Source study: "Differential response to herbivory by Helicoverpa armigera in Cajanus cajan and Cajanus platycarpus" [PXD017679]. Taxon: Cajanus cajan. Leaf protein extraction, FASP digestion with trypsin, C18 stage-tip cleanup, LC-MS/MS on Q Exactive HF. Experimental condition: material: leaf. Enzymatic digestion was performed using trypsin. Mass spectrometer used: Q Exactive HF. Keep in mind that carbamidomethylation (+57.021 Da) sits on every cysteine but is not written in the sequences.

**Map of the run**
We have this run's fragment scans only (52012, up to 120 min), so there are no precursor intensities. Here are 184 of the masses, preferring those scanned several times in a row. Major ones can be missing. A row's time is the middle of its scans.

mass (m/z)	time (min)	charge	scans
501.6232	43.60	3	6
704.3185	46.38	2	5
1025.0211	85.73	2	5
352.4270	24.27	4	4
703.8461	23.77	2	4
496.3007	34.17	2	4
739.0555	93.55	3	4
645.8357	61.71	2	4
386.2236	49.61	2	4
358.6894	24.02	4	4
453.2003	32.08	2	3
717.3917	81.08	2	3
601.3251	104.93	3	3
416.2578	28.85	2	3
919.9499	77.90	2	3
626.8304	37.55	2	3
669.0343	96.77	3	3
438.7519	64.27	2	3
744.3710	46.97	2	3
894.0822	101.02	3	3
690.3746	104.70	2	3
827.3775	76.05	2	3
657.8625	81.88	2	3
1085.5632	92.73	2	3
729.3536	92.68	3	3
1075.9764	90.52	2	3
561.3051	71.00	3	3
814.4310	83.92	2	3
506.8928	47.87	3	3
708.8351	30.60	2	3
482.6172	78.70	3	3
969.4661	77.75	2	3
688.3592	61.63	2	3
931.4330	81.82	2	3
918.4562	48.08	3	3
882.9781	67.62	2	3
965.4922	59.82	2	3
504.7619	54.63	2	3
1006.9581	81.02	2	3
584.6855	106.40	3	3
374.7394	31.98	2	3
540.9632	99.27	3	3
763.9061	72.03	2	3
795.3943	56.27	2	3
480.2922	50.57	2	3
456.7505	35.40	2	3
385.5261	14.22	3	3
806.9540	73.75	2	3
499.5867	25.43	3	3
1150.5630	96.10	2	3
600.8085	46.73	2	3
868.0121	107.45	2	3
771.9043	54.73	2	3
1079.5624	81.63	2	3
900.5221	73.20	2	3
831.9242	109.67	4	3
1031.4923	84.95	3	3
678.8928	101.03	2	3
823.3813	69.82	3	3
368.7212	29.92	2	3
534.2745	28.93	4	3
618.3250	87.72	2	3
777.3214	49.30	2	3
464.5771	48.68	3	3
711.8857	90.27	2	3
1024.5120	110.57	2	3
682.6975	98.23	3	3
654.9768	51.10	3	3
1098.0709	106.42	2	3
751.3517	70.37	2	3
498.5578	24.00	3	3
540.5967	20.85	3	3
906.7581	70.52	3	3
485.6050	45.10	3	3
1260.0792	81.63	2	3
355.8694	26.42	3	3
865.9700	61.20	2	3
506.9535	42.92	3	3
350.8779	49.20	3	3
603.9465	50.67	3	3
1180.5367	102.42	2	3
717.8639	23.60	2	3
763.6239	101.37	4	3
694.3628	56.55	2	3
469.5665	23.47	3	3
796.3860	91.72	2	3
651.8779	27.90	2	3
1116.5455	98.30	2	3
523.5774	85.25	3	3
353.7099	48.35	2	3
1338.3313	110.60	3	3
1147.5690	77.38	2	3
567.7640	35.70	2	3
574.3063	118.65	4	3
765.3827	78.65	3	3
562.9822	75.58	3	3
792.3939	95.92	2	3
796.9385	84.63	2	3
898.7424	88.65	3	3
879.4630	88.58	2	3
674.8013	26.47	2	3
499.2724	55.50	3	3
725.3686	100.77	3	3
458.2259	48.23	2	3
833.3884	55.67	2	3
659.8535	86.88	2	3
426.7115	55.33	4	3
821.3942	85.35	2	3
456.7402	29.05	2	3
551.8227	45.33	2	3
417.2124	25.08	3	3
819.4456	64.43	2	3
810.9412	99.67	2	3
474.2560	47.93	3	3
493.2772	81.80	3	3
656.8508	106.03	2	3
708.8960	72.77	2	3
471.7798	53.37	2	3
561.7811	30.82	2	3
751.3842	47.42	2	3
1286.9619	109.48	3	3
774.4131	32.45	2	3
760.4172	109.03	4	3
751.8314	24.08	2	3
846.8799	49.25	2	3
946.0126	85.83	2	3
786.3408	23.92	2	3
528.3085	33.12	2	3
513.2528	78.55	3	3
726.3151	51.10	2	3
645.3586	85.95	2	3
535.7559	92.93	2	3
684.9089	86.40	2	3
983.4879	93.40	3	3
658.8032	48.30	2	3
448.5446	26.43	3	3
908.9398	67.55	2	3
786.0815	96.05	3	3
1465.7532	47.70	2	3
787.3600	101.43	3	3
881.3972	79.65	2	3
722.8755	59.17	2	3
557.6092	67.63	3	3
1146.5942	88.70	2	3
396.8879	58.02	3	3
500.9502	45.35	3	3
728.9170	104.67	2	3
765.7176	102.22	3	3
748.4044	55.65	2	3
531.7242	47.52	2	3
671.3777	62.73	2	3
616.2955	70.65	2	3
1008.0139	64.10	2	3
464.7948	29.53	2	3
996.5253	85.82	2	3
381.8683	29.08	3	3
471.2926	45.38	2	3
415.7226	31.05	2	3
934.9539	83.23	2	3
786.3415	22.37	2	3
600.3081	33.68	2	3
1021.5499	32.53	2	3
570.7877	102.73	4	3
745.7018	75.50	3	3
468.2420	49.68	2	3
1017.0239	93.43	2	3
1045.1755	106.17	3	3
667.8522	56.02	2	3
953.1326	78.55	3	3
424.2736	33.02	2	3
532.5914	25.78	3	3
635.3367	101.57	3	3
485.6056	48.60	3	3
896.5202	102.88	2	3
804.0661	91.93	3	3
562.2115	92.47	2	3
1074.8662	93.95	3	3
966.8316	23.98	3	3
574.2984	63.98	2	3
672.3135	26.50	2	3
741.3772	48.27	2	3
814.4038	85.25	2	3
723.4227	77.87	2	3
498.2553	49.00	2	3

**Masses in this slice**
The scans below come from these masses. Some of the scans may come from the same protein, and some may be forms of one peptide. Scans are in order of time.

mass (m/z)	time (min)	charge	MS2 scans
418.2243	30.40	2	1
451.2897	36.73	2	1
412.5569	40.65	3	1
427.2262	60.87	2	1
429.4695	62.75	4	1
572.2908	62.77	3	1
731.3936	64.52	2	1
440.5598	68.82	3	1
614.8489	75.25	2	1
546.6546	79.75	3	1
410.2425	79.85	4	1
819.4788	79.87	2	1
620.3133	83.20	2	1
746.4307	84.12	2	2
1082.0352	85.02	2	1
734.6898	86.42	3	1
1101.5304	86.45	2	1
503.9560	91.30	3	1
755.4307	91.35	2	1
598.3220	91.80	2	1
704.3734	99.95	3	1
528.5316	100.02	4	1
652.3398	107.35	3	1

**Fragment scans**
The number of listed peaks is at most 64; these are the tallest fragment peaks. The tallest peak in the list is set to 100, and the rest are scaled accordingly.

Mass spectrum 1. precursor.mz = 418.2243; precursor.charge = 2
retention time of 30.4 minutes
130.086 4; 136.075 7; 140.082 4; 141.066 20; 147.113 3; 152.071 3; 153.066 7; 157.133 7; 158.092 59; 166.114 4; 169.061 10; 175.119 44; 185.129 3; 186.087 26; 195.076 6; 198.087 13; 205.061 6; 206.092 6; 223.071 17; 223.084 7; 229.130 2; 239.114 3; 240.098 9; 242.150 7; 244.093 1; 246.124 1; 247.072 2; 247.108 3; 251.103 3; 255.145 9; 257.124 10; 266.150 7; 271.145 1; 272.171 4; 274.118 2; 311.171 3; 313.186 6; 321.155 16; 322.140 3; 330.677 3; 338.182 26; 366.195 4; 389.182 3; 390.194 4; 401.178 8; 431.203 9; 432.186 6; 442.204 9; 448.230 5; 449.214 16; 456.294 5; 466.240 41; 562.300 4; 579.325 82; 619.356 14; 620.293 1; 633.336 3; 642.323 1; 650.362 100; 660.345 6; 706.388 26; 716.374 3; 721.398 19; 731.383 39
Interpreted peaks:
175.119,y(1) +R
338.182,y(2) +Y
466.240,y(3) +Q
579.325,y(4) +L
650.362,y(5) +A
721.398,y(6) +A
186.087,b(2) +NA
257.124,b(3) +A
321.155,y(2)-NH3
448.230,y(3)-H2O
449.214,y(3)-NH3
562.300,y(4)-NH3
633.336,y(5)-NH3
169.061,b(2)-NH3
239.114,b(3)-H2O
240.098,b(3)-NH3
158.092,a(2)
229.130,a(3)
157.133,int. AL-CO
185.129,int. AL
242.150,int. LQ
313.186,int. ALQ
136.075,Y immonium
Best hit: NAALQYR [99%]

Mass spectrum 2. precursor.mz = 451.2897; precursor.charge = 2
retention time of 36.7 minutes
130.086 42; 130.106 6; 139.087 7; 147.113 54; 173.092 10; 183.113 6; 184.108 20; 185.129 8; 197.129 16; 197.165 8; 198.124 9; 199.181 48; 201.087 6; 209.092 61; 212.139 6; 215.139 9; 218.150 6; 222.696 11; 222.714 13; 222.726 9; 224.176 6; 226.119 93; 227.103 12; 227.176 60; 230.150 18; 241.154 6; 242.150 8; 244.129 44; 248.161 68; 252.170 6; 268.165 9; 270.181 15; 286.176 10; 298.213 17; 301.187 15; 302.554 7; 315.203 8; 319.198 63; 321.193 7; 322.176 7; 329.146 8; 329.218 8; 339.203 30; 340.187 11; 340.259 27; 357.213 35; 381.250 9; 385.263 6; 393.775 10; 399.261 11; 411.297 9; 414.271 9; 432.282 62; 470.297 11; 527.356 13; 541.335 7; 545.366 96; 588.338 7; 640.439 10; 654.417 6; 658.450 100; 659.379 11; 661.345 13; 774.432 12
Interpreted peaks:
147.113,y(1) +K
248.161,y(2) +T
319.198,y(3) +A
432.282,y(4) +L
545.366,y(5) +I
658.450,y(6) +I
393.775,y(7)^2 +K
244.129,b(2) +DK
357.213,b(3) +I
470.297,b(4) +I
654.417,b(6) +LA
130.086,y(1)-NH3
230.150,y(2)-H2O
301.187,y(3)-H2O
414.271,y(4)-H2O
527.356,y(5)-H2O
640.439,y(6)-H2O
385.263,y(7)-NH3^2
226.119,b(2)-H2O
227.103,b(2)-NH3
339.203,b(3)-H2O
340.187,b(3)-NH3
329.218,a(3)
173.092,int. AT
185.129,int. LA
199.181,int. II-CO
227.176,int. II
268.165,int. LAT-H2O
286.176,int. LAT
298.213,int. ILA
340.259,int. IIL
399.261,int. ILAT
411.297,int. IILA
Best hit: DKIILATK [99%]

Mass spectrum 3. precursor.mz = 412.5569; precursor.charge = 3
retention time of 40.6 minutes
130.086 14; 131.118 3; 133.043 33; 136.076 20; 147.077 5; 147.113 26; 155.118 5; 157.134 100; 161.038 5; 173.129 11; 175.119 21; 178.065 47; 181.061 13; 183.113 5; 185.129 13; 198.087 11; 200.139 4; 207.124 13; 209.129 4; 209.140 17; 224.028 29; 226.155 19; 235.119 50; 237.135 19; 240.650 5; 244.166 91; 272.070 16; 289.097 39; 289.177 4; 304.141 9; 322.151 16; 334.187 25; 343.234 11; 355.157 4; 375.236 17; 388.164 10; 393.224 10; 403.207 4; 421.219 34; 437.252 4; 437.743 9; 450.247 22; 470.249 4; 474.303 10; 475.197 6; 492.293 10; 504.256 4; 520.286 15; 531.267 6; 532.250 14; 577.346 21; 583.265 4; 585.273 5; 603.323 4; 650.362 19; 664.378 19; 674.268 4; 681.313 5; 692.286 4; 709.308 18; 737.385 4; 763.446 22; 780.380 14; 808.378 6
Interpreted peaks:
147.113,y(1) +K
244.166,y(2) +P
343.234,y(3) +V
240.650,y(4)^2 +H
577.346,y(5) +P
289.177,y(5)^2
664.378,y(6) +S
763.446,y(7) +V
185.129,b(2) +AL
130.086,y(1)-NH3
226.155,y(2)-H2O
437.252,y(8)-H2O^2
437.743,y(8)-NH3^2
157.134,a(2)
304.141,int. SPH-H2O
322.151,int. SPH
334.187,int. PHV
388.164,int. CQV
421.219,int. VSPH
475.197,int. CQVS
133.043,C(cam) immonium
Best hit: ALCQVSPHVPK [99%]

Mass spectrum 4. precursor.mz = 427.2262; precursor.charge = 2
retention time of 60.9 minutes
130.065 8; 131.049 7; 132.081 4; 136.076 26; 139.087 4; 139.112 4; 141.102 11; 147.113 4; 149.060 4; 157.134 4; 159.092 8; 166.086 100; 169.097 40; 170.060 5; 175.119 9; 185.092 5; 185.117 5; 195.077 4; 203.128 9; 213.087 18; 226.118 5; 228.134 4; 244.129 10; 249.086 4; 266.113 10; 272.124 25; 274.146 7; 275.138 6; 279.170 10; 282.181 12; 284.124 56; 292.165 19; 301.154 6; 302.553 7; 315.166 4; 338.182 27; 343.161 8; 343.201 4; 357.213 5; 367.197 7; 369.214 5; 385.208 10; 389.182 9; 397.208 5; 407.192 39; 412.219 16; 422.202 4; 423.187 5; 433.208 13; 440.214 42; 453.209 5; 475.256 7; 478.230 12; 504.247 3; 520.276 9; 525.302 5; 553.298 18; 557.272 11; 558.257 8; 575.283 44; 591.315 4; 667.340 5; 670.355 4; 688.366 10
Interpreted peaks:
166.086,y(1) +F
279.170,y(2) +I
292.165,b(2) +YK
407.192,b(3) +D
504.247,b(4) +P
575.283,b(5) +A
688.366,b(6) +I
275.138,b(2)-NH3
389.182,b(3)-H2O
557.272,b(5)-H2O
558.257,b(5)-NH3
670.355,b(6)-H2O
282.181,int. PAI
284.124,int. DPA
397.208,int. DPAI
412.219,int. KDPA
136.076,Y immonium
Best hit: YKDPAIF [99%]

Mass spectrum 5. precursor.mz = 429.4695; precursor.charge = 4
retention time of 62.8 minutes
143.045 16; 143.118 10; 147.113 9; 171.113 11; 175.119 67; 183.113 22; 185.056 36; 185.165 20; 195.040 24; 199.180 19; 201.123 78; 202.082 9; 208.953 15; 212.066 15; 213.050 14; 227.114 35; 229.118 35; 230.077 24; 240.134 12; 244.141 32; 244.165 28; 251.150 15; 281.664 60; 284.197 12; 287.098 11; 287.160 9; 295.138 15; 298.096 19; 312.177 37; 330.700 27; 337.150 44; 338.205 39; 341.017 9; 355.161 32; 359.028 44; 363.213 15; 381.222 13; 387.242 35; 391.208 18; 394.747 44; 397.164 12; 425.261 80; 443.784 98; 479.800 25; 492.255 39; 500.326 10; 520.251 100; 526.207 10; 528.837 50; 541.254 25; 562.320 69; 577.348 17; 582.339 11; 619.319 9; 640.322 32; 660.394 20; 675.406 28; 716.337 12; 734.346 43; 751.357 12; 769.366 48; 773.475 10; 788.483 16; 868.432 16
Interpreted peaks:
147.113,y(1) +K
244.165,y(2) +P
381.222,y(3) +H
541.254,y(4) +C
640.322,y(5) +V
769.366,y(6) +E
868.432,y(7) +V
244.141,b(2) +SR
391.208,b(3) +F
520.251,b(4) +E
619.319,b(5) +V
734.346,b(6) +D
751.357,y(6)-H2O
227.114,b(2)-NH3
716.337,b(6)-H2O
363.213,a(3)
492.255,a(4)
397.164,int. VCH
526.207,int. EVCH
Best hit: SRFEVDLVEVCHPK [99%]

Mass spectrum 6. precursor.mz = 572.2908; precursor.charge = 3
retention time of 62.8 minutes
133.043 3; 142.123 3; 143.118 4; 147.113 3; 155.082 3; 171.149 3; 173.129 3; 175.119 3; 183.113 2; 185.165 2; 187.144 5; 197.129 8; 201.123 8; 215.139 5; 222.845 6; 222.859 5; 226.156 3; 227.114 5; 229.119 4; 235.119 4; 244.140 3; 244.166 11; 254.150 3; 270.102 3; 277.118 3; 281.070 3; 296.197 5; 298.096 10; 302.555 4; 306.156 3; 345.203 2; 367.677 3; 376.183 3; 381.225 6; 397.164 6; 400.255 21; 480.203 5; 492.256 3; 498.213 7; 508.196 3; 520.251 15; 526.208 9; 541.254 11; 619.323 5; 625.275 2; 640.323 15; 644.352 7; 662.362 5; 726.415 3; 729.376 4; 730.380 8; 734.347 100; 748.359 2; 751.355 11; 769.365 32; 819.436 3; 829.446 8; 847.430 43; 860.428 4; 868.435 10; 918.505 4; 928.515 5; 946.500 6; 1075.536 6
The same neutral mass as scan 5, at another charge and at about the same time. Shared peaks include that scan's b(6), y(1), y(2), y(3), y(4), y(5), y(6) and y(7).
Interpreted peaks:
147.113,y(1) +K
244.166,y(2) +P
381.225,y(3) +H
541.254,y(4) +C
640.323,y(5) +V
769.365,y(6) +E
868.435,y(7) +V
244.140,b(2) +SR
520.251,b(4) +FE
619.323,b(5) +V
734.347,b(6) +D
367.677,b(6)^2
847.430,b(7) +L
946.500,b(8) +V
1075.536,b(9) +E
226.156,y(2)-H2O
751.355,y(6)-H2O
376.183,y(6)-H2O^2
227.114,b(2)-NH3
492.256,a(4)
819.436,a(7)
918.505,a(8)
201.123,int. EV-CO
229.119,int. EV
235.119,int. HP
270.102,int. CH-CO
277.118,int. FE
298.096,int. CH
397.164,int. VCH
526.208,int. EVCH
133.043,C(cam) immonium
Best hit: SRFEVDLVEVCHPK [99%]

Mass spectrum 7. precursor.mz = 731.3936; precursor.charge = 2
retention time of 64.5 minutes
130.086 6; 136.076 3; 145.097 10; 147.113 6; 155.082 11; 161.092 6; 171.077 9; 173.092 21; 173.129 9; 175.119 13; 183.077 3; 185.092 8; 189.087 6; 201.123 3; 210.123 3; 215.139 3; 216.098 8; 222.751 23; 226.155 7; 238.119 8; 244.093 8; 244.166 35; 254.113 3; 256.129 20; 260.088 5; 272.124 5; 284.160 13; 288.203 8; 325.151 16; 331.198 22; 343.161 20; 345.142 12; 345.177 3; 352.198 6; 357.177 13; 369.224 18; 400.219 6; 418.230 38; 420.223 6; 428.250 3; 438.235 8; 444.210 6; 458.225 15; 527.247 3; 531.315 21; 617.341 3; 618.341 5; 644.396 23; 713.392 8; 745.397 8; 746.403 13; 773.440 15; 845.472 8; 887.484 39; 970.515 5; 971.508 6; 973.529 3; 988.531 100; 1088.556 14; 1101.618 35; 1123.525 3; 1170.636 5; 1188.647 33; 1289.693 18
Interpreted peaks:
147.113,y(1) +K
244.166,y(2) +P
331.198,y(3) +S
418.230,y(4) +S
531.315,y(5) +I
644.396,y(6) +L
773.440,y(7) +E
887.484,y(8) +N
988.531,y(9) +T
1101.618,y(10) +L
1188.647,y(11) +S
1289.693,y(12) +T
173.092,b(2) +AT
130.086,y(1)-NH3
226.155,y(2)-H2O
400.219,y(4)-H2O
970.515,y(9)-H2O
971.508,y(9)-NH3
1170.636,y(11)-H2O
155.082,b(2)-H2O
256.129,b(3)-H2O
343.161,b(4)-H2O
145.097,a(2)
161.092,int. TS-CO
171.077,int. TS-H2O
173.129,int. SL-CO
185.092,int. SP
189.087,int. TS
201.123,int. SL
215.139,int. LT
216.098,int. TN
244.093,int. NE
254.113,int. SSP-H2O
272.124,int. SSP
345.142,int. TNE
357.177,int. NEL
458.225,int. LTNE
Best hit: ATTSLTNELISSPK [99%]

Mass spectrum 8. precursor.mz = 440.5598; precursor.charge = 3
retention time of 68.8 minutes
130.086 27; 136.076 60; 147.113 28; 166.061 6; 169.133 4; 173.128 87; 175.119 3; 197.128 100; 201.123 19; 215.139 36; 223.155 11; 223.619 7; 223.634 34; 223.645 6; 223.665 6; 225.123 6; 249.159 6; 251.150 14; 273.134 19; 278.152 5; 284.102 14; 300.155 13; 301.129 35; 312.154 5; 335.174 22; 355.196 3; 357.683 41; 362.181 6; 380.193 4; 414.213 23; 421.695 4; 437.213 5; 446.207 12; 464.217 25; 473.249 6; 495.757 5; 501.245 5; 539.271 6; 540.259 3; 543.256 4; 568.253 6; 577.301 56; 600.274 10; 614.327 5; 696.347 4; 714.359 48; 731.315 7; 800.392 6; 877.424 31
Interpreted peaks:
147.113,y(1) +K
278.152,y(2) +M
335.174,y(3) +G
464.217,y(4) +E
577.301,y(5) +L
714.359,y(6) +H
357.683,y(6)^2
877.424,y(7) +Y
495.757,y(8)^2 +L
539.271,y(9)^2 +S
130.086,y(1)-NH3
446.207,y(4)-H2O
696.347,y(6)-H2O
225.123,b(2)-H2O
312.154,b(3)-H2O
215.139,a(2)
173.128,int. IS-CO
201.123,int. IS
223.155,int. HL-CO
251.150,int. HL
273.134,int. YH-CO
300.155,int. LEG
301.129,int. YH
362.181,int. HLE-H2O
380.193,int. HLE
414.213,int. LYH
437.213,int. HLEG
501.245,int. SLYH
543.256,int. YHLE
136.076,Y immonium
Best hit: EISLYHLEGMK [99%]

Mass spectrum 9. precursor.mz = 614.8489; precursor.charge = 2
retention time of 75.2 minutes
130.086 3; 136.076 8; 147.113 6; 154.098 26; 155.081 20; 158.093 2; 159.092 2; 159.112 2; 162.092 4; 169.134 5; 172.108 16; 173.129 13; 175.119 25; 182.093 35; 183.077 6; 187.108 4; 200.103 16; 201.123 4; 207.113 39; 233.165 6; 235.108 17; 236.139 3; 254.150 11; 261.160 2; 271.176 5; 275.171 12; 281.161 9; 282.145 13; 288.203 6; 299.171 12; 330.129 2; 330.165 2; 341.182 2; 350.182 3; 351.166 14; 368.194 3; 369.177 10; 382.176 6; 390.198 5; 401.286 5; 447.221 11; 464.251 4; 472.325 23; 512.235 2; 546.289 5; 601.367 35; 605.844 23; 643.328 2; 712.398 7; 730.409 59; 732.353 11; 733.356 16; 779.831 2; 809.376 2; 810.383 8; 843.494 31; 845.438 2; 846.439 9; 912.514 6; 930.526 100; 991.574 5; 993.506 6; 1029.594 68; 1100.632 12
Interpreted peaks:
175.119,y(1) +R
288.203,y(2) +I
401.286,y(3) +L
472.325,y(4) +A
601.367,y(5) +E
730.409,y(6) +E
843.494,y(7) +L
930.526,y(8) +S
1029.594,y(9) +V
1100.632,y(10) +A
200.103,b(2) +QA
299.171,b(3) +V
158.093,y(1)-NH3
712.398,y(6)-H2O
912.514,y(8)-H2O
182.093,b(2)-H2O
183.077,b(2)-NH3
281.161,b(3)-H2O
282.145,b(3)-NH3
368.194,b(4)-H2O
369.177,b(4)-NH3
172.108,a(2)
271.176,a(3)
605.844,prec-H2O^2
159.112,int. VS-CO
173.129,int. SL-CO
187.108,int. VS
201.123,int. SL
330.129,int. EEA
330.165,int. SLE
Best hit: QAVSLEEALIR [99%]

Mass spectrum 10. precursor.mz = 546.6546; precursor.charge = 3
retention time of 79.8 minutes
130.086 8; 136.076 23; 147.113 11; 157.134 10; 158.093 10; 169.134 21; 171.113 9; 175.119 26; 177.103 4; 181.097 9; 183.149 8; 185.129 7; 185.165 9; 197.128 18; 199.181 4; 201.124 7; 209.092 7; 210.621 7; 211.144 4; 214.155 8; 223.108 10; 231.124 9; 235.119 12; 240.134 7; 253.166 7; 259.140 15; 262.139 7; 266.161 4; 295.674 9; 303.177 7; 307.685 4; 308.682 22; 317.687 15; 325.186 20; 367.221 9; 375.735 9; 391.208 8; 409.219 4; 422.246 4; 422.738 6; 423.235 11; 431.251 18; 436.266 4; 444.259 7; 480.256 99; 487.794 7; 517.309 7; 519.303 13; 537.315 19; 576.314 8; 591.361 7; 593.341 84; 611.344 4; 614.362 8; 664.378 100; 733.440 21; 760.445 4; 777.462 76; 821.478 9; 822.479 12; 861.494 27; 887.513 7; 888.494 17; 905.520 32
Interpreted peaks:
175.119,y(1) +R
423.235,y(3) +FT
480.256,y(4) +G
593.341,y(5) +L
664.378,y(6) +A
777.462,y(7) +L
905.520,y(8) +Q
266.161,b(2) +KH
436.266,b(4) +GL
537.315,b(5) +T
317.687,b(6)^2 +P
733.440,b(7) +V
367.221,b(7)^2
861.494,b(8) +Q
431.251,b(8)^2
487.794,b(9)^2 +L
158.093,y(1)-NH3
259.140,y(2)-NH3
576.314,y(5)-NH3
887.513,y(8)-H2O
888.494,y(8)-NH3
444.259,y(8)-H2O^2
519.303,b(5)-H2O
308.682,b(6)-H2O^2
422.246,b(8)-H2O^2
422.738,b(8)-NH3^2
157.134,int. LA-CO
169.134,int. PV-CO
171.113,int. GL
185.129,int. LA
197.128,int. PV
325.186,int. PVQ
409.219,int. HGLT
Best hit: KHGLTPVQLALGFTR [99%]

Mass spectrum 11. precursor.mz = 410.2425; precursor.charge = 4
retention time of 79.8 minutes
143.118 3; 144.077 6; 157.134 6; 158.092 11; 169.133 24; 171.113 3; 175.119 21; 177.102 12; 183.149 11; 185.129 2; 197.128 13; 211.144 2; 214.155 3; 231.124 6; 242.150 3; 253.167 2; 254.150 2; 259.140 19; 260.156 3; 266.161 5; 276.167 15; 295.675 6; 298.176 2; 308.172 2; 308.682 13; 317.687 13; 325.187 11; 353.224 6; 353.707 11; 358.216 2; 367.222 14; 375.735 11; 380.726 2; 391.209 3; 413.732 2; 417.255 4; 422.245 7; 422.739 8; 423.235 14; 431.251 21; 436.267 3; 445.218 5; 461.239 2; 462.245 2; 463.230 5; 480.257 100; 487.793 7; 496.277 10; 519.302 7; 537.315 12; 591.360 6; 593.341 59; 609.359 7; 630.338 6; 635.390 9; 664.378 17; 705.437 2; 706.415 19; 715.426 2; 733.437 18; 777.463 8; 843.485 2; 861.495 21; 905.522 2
The same neutral mass as scan 10, in a different charge state and at about the same time. Recurring here: scan 10's b(9)^2, y(1), y(3), y(4), y(5), y(6), y(7) and y(8).
Interpreted peaks:
175.119,y(1) +R
276.167,y(2) +T
423.235,y(3) +F
480.257,y(4) +G
593.341,y(5) +L
664.378,y(6) +A
777.463,y(7) +L
905.522,y(8) +Q
266.161,b(2) +KH
436.267,b(4) +GL
537.315,b(5) +T
317.687,b(6)^2 +P
733.437,b(7) +V
367.222,b(7)^2
861.495,b(8) +Q
431.251,b(8)^2
487.793,b(9)^2 +L
158.092,y(1)-NH3
259.140,y(2)-NH3
462.245,y(4)-H2O
463.230,y(4)-NH3
519.302,b(5)-H2O
260.156,b(5)-H2O^2
308.682,b(6)-H2O^2
715.426,b(7)-H2O
358.216,b(7)-H2O^2
843.485,b(8)-H2O
422.245,b(8)-H2O^2
422.739,b(8)-NH3^2
705.437,a(7)
143.118,int. GL-CO
157.134,int. LA-CO
169.133,int. PV-CO
171.113,int. GL
185.129,int. LA
197.128,int. PV
214.155,int. QL-CO
242.150,int. QL
298.176,int. TPV
308.172,int. HGL
325.187,int. PVQ
Best hit: KHGLTPVQLALGFTR [99%]

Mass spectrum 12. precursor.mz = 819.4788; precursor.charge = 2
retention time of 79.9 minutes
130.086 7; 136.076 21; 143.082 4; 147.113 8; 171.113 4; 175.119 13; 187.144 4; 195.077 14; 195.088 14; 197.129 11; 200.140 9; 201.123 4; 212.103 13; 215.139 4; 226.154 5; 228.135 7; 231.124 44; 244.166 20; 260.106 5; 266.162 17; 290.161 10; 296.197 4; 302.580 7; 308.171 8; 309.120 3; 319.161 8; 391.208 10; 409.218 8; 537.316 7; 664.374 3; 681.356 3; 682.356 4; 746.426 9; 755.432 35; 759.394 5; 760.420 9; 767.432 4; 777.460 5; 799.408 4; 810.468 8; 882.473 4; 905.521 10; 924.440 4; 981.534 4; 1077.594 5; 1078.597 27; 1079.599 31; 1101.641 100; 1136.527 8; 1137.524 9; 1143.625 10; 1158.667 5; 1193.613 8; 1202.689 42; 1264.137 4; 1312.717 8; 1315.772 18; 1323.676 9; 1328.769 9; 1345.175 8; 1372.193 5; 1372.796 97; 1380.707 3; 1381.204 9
The same neutral mass as scan 10, in a different charge state and at about the same time. Shared peaks include scan 10's b(2), b(5), y(1), y(6), y(7) and y(8).
Interpreted peaks:
175.119,y(1) +R
664.374,y(6)
777.460,y(7) +L
905.521,y(8) +Q
1101.641,y(10) +PV
1202.689,y(11) +T
1315.772,y(12) +L
1372.796,y(13) +G
755.432,y(14)^2 +H
266.162,b(2) +KH
537.316,b(5) +GLT
746.426,y(14)-H2O^2
810.468,prec-H2O^2
171.113,int. GL
187.144,int. LT-CO
195.088,int. HG
197.129,int. PV
200.140,int. VQ-CO
215.139,int. LT
228.135,int. VQ
308.171,int. HGL
409.218,int. HGLT
Best hit: KHGLTPVQLALGFTR [99%]

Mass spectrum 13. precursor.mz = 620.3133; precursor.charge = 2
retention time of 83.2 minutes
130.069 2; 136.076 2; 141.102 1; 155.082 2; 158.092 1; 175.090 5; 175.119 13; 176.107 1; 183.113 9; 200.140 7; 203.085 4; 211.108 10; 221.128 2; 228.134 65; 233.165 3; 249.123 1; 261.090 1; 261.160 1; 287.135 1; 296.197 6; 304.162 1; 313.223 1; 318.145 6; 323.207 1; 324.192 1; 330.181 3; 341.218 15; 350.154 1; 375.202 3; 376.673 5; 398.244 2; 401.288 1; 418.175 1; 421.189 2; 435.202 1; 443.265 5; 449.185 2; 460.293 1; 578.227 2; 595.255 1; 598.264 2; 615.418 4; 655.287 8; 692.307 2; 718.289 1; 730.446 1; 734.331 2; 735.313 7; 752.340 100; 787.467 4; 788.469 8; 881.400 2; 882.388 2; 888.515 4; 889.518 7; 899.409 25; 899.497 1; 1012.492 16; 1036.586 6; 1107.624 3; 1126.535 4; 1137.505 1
Interpreted peaks:
175.119,y(1) +R
304.162,y(2) +E
435.202,y(3) +M
598.264,y(4) +Y
655.287,y(5) +G
752.340,y(6) +P
376.673,y(6)^2
899.409,y(7) +F
1012.492,y(8) +L
1126.535,y(9) +N
228.134,b(2) +LN
341.218,b(3) +L
158.092,y(1)-NH3
287.135,y(2)-NH3
418.175,y(3)-NH3
734.331,y(6)-H2O
735.313,y(6)-NH3
881.400,y(7)-H2O
882.388,y(7)-NH3
211.108,b(2)-NH3
323.207,b(3)-H2O
324.192,b(3)-NH3
200.140,a(2)
313.223,a(3)
155.082,int. PG
233.165,int. LF-CO
261.090,int. ME
261.160,int. LF
318.145,int. PGY
375.202,int. NLF
449.185,int. PGYM
578.227,int. PGYME
136.076,Y immonium
Best hit: LNLFPGYMER [99%]

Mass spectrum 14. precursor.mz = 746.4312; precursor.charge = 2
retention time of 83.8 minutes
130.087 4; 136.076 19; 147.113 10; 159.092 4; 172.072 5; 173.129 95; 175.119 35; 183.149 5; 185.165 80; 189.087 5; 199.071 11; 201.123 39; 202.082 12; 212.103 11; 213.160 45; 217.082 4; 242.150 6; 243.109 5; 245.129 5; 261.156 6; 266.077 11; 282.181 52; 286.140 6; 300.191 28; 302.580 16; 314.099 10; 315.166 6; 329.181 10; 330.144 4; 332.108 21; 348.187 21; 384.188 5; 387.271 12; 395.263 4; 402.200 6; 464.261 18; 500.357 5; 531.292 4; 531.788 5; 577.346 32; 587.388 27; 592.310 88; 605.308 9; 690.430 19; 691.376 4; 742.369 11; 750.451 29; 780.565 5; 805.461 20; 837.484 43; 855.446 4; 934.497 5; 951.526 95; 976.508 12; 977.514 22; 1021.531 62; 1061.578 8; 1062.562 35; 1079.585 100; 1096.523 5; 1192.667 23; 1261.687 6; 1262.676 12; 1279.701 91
Interpreted peaks:
175.119,y(1) +R
387.271,y(3) +LV
500.357,y(4) +L
587.388,y(5) +S
750.451,y(6) +Y
837.484,y(7) +S
951.526,y(8) +N
1079.585,y(9) +Q
1192.667,y(10) +I
1279.701,y(11) +S
213.160,b(2) +IV
300.191,b(3) +S
934.497,y(8)-NH3
1061.578,y(9)-H2O
1062.562,y(9)-NH3
531.292,y(9)-H2O^2
531.788,y(9)-NH3^2
1261.687,y(11)-H2O
1262.676,y(11)-NH3
282.181,b(3)-H2O
395.263,b(4)-H2O
185.165,a(2)
202.082,int. NS
242.150,int. IQ
243.109,int. QN
329.181,int. SIQ
136.076,Y immonium
Best hit: IVSIQNSYSLLVR [99%]
Likely also present: TVNSLGDLVPFSNK [z=2] - y(1) 147.113, b(2) 201.123, y(2) 261.156, b(3) 315.166, y(3) 348.187, b(4) 402.200, y(5) 592.310, y(6) 691.376, y(9) 976.508

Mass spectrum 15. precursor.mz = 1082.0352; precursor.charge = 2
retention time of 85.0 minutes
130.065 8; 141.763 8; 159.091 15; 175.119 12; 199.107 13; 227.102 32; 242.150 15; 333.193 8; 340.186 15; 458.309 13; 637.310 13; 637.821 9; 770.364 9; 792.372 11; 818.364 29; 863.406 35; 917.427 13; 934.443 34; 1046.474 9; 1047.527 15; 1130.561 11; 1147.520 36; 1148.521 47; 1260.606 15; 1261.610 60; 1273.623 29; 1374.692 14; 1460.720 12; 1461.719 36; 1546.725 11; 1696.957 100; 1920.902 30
Interpreted peaks:
175.119,y(1) +R
818.364,y(7)
917.427,y(8) +V
1046.474,y(9) +E
1147.520,y(10) +T
1260.606,y(11) +L
1460.720,y(13) +SI
242.150,b(2) +IQ
770.364,b(8)-H2O
1148.521,y(10) iso1
1261.610,y(11) iso1
1461.719,y(13) iso1
Best hit: IQGSSDLSILTEVGEEQAER as its M+2 isotope [90%]

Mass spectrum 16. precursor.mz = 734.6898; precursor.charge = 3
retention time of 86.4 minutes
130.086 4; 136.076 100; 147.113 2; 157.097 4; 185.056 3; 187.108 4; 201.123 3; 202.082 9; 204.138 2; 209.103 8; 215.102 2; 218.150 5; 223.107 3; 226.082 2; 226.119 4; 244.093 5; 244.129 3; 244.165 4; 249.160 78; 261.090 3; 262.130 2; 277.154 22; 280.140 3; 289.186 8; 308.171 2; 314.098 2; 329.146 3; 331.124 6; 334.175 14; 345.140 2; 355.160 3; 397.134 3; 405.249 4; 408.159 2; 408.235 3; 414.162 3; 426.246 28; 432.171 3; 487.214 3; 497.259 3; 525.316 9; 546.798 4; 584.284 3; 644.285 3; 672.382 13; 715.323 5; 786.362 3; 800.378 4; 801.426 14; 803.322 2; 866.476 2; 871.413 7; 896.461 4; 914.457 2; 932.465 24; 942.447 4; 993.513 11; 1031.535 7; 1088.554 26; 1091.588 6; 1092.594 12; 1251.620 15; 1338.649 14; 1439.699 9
Interpreted peaks:
147.113,y(1) +K
218.150,y(2) +A
289.186,y(3) +A
426.246,y(4) +H
525.316,y(5) +V
672.382,y(6) +F
801.426,y(7) +E
932.465,y(8) +M
1031.535,y(9) +V
1088.554,y(10) +G
1251.620,y(11) +Y
1338.649,y(12) +S
1439.699,y(13) +T
277.154,b(2) +YI
334.175,b(3) +G
130.086,y(1)-NH3
201.123,y(2)-NH3
408.235,y(4)-H2O
914.457,y(8)-H2O
249.160,a(2)
157.097,int. GV
187.108,int. VS
202.082,int. SN
209.103,int. HA
226.082,int. NE-H2O
226.119,int. GVS-H2O
244.093,int. NE
244.129,int. GVS
261.090,int. ME
280.140,int. HAA
308.171,int. VHA
331.124,int. SNE
345.140,int. NET
408.159,int. MEF
432.171,int. SNET
136.076,Y immonium
Best hit: YIGVSNETSYGVMEFVHAAK [99%]

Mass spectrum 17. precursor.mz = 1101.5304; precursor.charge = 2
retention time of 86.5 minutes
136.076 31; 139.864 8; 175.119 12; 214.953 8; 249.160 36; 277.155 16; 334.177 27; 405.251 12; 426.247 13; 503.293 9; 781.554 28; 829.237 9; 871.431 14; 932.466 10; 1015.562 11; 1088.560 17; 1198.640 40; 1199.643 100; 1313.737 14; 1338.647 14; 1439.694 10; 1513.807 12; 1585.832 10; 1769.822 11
The same neutral mass as scan 16, in a different charge state and at about the same time. Shared peaks include that scan's b(2), b(3), y(4), y(8), y(10), y(12) and y(13).
Interpreted peaks:
426.247,y(4)
932.466,y(8)
1088.560,y(10) +GV
1338.647,y(12) +SY
1439.694,y(13) +T
1769.822,y(16) +SNE
277.155,b(2) +YI
334.177,b(3) +G
249.160,a(2)
136.076,Y immonium
Best hit: YIGVSNETSYGVMEFVHAAK [90%]

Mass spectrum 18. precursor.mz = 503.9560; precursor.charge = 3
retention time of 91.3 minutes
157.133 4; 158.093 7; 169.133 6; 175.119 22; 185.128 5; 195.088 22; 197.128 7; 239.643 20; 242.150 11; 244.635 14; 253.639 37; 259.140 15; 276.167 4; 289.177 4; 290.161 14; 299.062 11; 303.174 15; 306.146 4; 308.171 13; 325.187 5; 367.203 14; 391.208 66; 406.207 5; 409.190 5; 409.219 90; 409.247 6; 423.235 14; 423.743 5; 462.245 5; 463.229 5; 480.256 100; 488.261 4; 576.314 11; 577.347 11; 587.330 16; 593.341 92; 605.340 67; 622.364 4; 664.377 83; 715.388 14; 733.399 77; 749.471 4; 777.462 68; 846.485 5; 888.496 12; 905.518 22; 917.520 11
Compared with scan 11, the neutral mass is about 128.09 Da lighter. Recurring here: scan 11's y(1), y(2), y(3), y(4), y(5), y(6), y(7) and y(8). Moved by the same mass, divided by the ion's charge: that scan's b(4) to 308.171 (b(3) here), b(5) to 409.219 (b(4) here), b(6)^2 to 253.639 (b(5)^2 here), b(7) to 605.340 (b(6) here), b(7)^2 to 303.174 (b(6)^2 here).
Interpreted peaks:
175.119,y(1) +R
276.167,y(2) +T
423.235,y(3) +F
480.256,y(4) +G
593.341,y(5) +L
664.377,y(6) +A
777.462,y(7) +L
905.518,y(8) +Q
195.088,b(2) +HG
308.171,b(3) +L
409.219,b(4) +T
253.639,b(5)^2 +P
605.340,b(6) +V
303.174,b(6)^2
733.399,b(7) +Q
367.203,b(7)^2
846.485,b(8) +L
423.743,b(8)^2
917.520,b(9) +A
158.093,y(1)-NH3
259.140,y(2)-NH3
406.207,y(3)-NH3
462.245,y(4)-H2O
463.229,y(4)-NH3
576.314,y(5)-NH3
888.496,y(8)-NH3
290.161,b(3)-H2O
391.208,b(4)-H2O
488.261,b(5)-H2O
244.635,b(5)-H2O^2
587.330,b(6)-H2O
715.388,b(7)-H2O
577.347,a(6)
157.133,int. LA-CO
169.133,int. PV-CO
185.128,int. LA
197.128,int. PV
242.150,int. QL
306.146,int. GFT
325.187,int. PVQ
Best hit: HGLTPVQLALGFTR [99%]

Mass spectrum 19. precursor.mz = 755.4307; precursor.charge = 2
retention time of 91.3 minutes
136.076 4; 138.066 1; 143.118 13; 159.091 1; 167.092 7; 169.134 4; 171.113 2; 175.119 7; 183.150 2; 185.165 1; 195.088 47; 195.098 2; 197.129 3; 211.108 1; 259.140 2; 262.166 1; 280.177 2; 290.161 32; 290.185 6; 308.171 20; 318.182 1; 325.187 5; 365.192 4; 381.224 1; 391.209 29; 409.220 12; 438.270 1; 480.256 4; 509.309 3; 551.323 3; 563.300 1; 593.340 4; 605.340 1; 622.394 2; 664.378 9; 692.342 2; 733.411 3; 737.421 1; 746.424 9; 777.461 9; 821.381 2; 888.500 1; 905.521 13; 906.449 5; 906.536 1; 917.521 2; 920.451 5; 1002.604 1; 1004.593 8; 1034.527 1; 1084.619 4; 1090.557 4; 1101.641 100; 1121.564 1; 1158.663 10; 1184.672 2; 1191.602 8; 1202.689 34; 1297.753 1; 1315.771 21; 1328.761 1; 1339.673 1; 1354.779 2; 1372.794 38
The same neutral mass as scan 18, in a different charge state and at about the same time. Shared peaks include that scan's b(6), b(9), y(1), y(4), y(5), y(6), y(7) and y(8).
Interpreted peaks:
175.119,y(1) +R
480.256,y(4) +GFT
593.340,y(5) +L
664.378,y(6) +A
777.461,y(7) +L
905.521,y(8) +Q
1004.593,y(9) +V
1101.641,y(10) +P
551.323,y(10)^2
1202.689,y(11) +T
1315.771,y(12) +L
1372.794,y(13) +G
195.088,b(2) +HG
308.171,b(3) +L
409.220,b(4) +T
605.340,b(6) +PV
917.521,b(9) +QLA
259.140,y(2)-NH3
888.500,y(8)-NH3
1084.619,y(10)-NH3
1184.672,y(11)-H2O
1297.753,y(12)-H2O
1354.779,y(13)-H2O
290.161,b(3)-H2O
391.209,b(4)-H2O
167.092,a(2)
280.177,a(3)
381.224,a(4)
746.424,prec-H2O^2
143.118,int. GL-CO
169.134,int. PV-CO
171.113,int. GL
197.129,int. PV
318.182,int. LGF
325.187,int. PVQ
438.270,int. PVQL
509.309,int. PVQLA
622.394,int. PVQLAL
Best hit: HGLTPVQLALGFTR [99%]

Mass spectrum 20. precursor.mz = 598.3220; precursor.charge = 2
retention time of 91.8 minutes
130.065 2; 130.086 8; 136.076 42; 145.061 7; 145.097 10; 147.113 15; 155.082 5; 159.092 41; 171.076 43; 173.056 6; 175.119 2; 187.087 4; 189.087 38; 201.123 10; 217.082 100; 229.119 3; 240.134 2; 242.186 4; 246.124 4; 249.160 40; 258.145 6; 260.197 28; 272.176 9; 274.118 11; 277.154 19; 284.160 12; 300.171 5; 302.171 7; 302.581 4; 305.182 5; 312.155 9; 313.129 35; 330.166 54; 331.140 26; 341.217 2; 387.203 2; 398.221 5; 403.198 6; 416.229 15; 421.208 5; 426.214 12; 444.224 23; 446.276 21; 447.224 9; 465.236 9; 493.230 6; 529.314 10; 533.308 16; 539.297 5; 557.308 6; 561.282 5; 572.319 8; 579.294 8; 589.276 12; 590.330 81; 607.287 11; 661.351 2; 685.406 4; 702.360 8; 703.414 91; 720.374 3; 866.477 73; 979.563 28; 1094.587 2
Interpreted peaks:
147.113,y(1) +K
260.197,y(2) +L
446.276,y(3) +W
533.308,y(4) +S
590.330,y(5) +G
703.414,y(6) +I
866.477,y(7) +Y
979.563,y(8) +L
1094.587,y(9) +D
217.082,b(2) +TD
330.166,b(3) +L
493.230,b(4) +Y
130.086,y(1)-NH3
242.186,y(2)-H2O
572.319,y(5)-H2O
685.406,y(6)-H2O
312.155,b(3)-H2O
189.087,a(2)
302.171,a(3)
465.236,a(4)
145.061,int. GS
201.123,int. DL-CO
229.119,int. DL
240.134,int. IGS-H2O
246.124,int. SW-CO
249.160,int. LY-CO
258.145,int. IGS
272.176,int. WL-CO
274.118,int. SW
277.154,int. LY
300.171,int. WL
313.129,int. GSW-H2O
331.140,int. GSW
387.203,int. SWL
421.208,int. YIGS
444.224,int. IGSW
136.076,Y immonium
159.092,W immonium
Best hit: TDLYIGSWLK [99%]

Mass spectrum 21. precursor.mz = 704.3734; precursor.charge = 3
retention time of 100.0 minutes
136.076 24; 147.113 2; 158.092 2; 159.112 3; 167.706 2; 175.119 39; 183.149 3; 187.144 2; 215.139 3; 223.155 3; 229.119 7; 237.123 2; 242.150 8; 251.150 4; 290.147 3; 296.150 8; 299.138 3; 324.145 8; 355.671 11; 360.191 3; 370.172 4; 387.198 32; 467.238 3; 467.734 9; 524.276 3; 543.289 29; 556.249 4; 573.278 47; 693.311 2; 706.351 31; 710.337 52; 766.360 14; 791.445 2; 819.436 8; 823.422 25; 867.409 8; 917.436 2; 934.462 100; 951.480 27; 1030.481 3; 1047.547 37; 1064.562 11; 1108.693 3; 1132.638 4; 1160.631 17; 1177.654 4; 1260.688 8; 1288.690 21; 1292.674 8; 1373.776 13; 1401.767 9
Interpreted peaks:
175.119,y(1) +R
290.147,y(2) +D
387.198,y(3) +P
573.278,y(4) +W
710.337,y(5) +H
355.671,y(5)^2
823.422,y(6) +I
951.480,y(7) +Q
1064.562,y(8) +L
1177.654,y(9) +L
1292.674,y(10) +D
543.289,b(5)
706.351,b(6) +Y
819.436,b(7) +I
934.462,b(8) +D
467.734,b(8)^2
1047.547,b(9) +L
524.276,b(9)^2
1160.631,b(10) +L
1288.690,b(11) +Q
1401.767,b(12) +I
158.092,y(1)-NH3
370.172,y(3)-NH3
556.249,y(4)-NH3
693.311,y(5)-NH3
467.238,y(7)-H2O^2
917.436,b(8)-NH3
791.445,a(7)
1132.638,a(10)
1260.688,a(11)
1373.776,a(12)
223.155,int. IH-CO
229.119,int. ID
242.150,int. LQ
251.150,int. IH
296.150,int. HW-CO
324.145,int. HW
136.076,Y immonium
Best hit: RLGTDYIDLLQIHWPDR [99%]

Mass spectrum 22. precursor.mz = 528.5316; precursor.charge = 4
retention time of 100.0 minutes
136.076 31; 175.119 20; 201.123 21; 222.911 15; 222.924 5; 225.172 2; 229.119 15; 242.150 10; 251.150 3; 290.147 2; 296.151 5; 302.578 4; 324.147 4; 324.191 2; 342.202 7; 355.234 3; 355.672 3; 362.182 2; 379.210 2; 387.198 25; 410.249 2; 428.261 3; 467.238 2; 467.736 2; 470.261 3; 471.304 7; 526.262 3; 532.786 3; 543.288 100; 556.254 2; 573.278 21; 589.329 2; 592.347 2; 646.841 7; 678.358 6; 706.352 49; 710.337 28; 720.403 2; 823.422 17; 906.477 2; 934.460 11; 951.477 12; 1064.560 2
Same neutral mass as scan 21, at another charge and at about the same time. Recurring here: scan 21's y(2), y(3), y(4), y(5), y(5)^2, y(6), y(7) and y(8).
Interpreted peaks:
175.119,y(1) +R
290.147,y(2) +D
387.198,y(3) +P
573.278,y(4) +W
710.337,y(5) +H
355.672,y(5)^2
823.422,y(6) +I
951.477,y(7) +Q
1064.560,y(8) +L
532.786,y(8)^2
589.329,y(9)^2 +L
646.841,y(10)^2 +D
428.261,b(4)
543.288,b(5) +D
706.352,b(6) +Y
934.460,b(8) +ID
467.736,b(8)^2
556.254,y(4)-NH3
467.238,y(7)-H2O^2
410.249,b(4)-H2O
526.262,b(5)-NH3
678.358,a(6)
201.123,int. ID-CO
229.119,int. ID
242.150,int. LQ
251.150,int. IH
296.151,int. HW-CO
324.147,int. HW
342.202,int. IDL
355.234,int. LLQ
379.210,int. QIH
470.261,int. DLLQ
136.076,Y immonium
Best hit: RLGTDYIDLLQIHWPDR [99%]

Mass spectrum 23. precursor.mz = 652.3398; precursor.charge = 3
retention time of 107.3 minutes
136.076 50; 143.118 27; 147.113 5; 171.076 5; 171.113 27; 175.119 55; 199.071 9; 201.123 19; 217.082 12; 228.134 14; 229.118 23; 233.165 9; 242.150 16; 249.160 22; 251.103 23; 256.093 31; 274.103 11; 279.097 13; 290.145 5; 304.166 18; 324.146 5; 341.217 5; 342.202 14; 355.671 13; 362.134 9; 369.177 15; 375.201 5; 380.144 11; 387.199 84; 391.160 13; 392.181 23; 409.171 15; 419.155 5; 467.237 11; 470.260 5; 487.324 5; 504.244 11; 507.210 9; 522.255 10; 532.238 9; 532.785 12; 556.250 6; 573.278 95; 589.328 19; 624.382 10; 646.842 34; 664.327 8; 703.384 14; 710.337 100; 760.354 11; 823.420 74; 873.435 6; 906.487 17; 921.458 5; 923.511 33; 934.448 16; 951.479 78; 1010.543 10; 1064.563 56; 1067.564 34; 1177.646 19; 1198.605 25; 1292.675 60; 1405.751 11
Relative to scan 22, this peptide measures about 156.10 Da lighter. The peaks in common include that scan's y(5), y(5)^2, y(6), y(7), y(8), y(8)^2, y(9)^2 and y(10)^2.
Interpreted peaks:
175.119,y(1) +R
290.145,y(2) +D
387.199,y(3) +P
573.278,y(4) +W
710.337,y(5) +H
355.671,y(5)^2
823.420,y(6) +I
951.479,y(7) +Q
1064.563,y(8) +L
532.785,y(8)^2
1177.646,y(9) +L
589.328,y(9)^2
1292.675,y(10) +D
646.842,y(10)^2
1405.751,y(11) +I
703.384,y(11)^2
921.458,y(15)^2
171.113,b(2) +LG
556.250,y(4)-NH3
934.448,y(7)-NH3
467.237,y(7)-H2O^2
369.177,b(4)-H2O
532.238,b(5)-H2O
760.354,b(7)-H2O
873.435,b(8)-H2O
143.118,a(2)
199.071,int. TD-H2O
201.123,int. ID-CO
217.082,int. TD
229.118,int. ID
242.150,int. LQ
251.103,int. DY-CO
256.093,int. GTD-H2O
274.103,int. GTD
279.097,int. DY
324.146,int. HW
342.202,int. IDL
362.134,int. TDY-H2O
380.144,int. TDY
392.181,int. DYI
470.260,int. DLLQ
507.210,int. DYID
136.076,Y immonium
Best hit: LGTDYIDLLQIHWPDR [99%]

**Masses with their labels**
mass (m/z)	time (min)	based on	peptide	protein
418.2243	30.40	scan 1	NAALQYR	Protein ta (A0A151T1Q3)
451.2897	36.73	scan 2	DKIILATK	Protein ta (A0A151T1Q3)
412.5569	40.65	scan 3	ALCQVSPHVPK	Carboxyvinyl-carboxyphosphonate phosphorylmutase (A0A151TDD1)
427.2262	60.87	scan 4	YKDPAIF	a variant or close relative of Protein ta (A0A151T1Q3)
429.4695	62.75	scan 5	SRFEVDLVEVCHPK	Protein ta (A0A151T1Q3)
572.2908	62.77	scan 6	SRFEVDLVEVCHPK	Protein ta (A0A151T1Q3)
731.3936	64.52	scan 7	ATTSLTNELISSPK	Phosphoglycerate mutase gpmB (A0A151T785)
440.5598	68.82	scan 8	EISLYHLEGMK	Phosphoglycerate mutase gpmB (A0A151T785)
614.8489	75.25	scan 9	QAVSLEEALIR	Carboxyvinyl-carboxyphosphonate phosphorylmutase (A0A151TDD1)
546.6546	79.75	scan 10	KHGLTPVQLALGFTR	Protein ta (A0A151T1Q3)
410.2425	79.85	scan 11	KHGLTPVQLALGFTR	Protein ta (A0A151T1Q3)
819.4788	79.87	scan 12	KHGLTPVQLALGFTR	Protein ta (A0A151T1Q3)
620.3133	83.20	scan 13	LNLFPGYMER	Protein ta (A0A151T1Q3)
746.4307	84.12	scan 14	IVSIQNSYSLLVR	Protein ta (A0A151T1Q3)
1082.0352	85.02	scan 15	IQGSSDLSILTEVGEEQAER as its M+2 isotope	Phosphoglycerate mutase gpmB (A0A151T785)
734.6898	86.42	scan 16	YIGVSNETSYGVMEFVHAAK	Protein ta (A0A151T1Q3)
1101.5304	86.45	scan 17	YIGVSNETSYGVMEFVHAAK	Protein ta (A0A151T1Q3)
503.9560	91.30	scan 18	HGLTPVQLALGFTR	Protein ta (A0A151T1Q3)
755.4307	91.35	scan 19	HGLTPVQLALGFTR	Protein ta (A0A151T1Q3)
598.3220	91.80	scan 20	TDLYIGSWLK	Protein ta (A0A151T1Q3)
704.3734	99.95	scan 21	RLGTDYIDLLQIHWPDR	Protein ta (A0A151T1Q3)
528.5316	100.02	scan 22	RLGTDYIDLLQIHWPDR	Protein ta (A0A151T1Q3)
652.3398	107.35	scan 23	LGTDYIDLLQIHWPDR	Protein ta (A0A151T1Q3)

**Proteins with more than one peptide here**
- Scans 1, 2, 4, 5, 6, 10, 11, 12, 13, 14, 16, 17, 18, 19, 20, 21, 22 and 23: 12 peptides of Protein ta (KK1_023418, A0A151T1Q3) or of its close relatives.
- Scans 3 and 9: 2 peptides of Carboxyvinyl-carboxyphosphonate phosphorylmutase (KK1_019679, A0A151TDD1). These scans cover residues 161-171 and 196-206 of its 293 residues.
- Scans 7, 8 and 15: 3 peptides of Phosphoglycerate mutase gpmB (KK1_017482, A0A151T785). These scans cover residues 63-76, 94-113 and 157-167 of its 283 residues.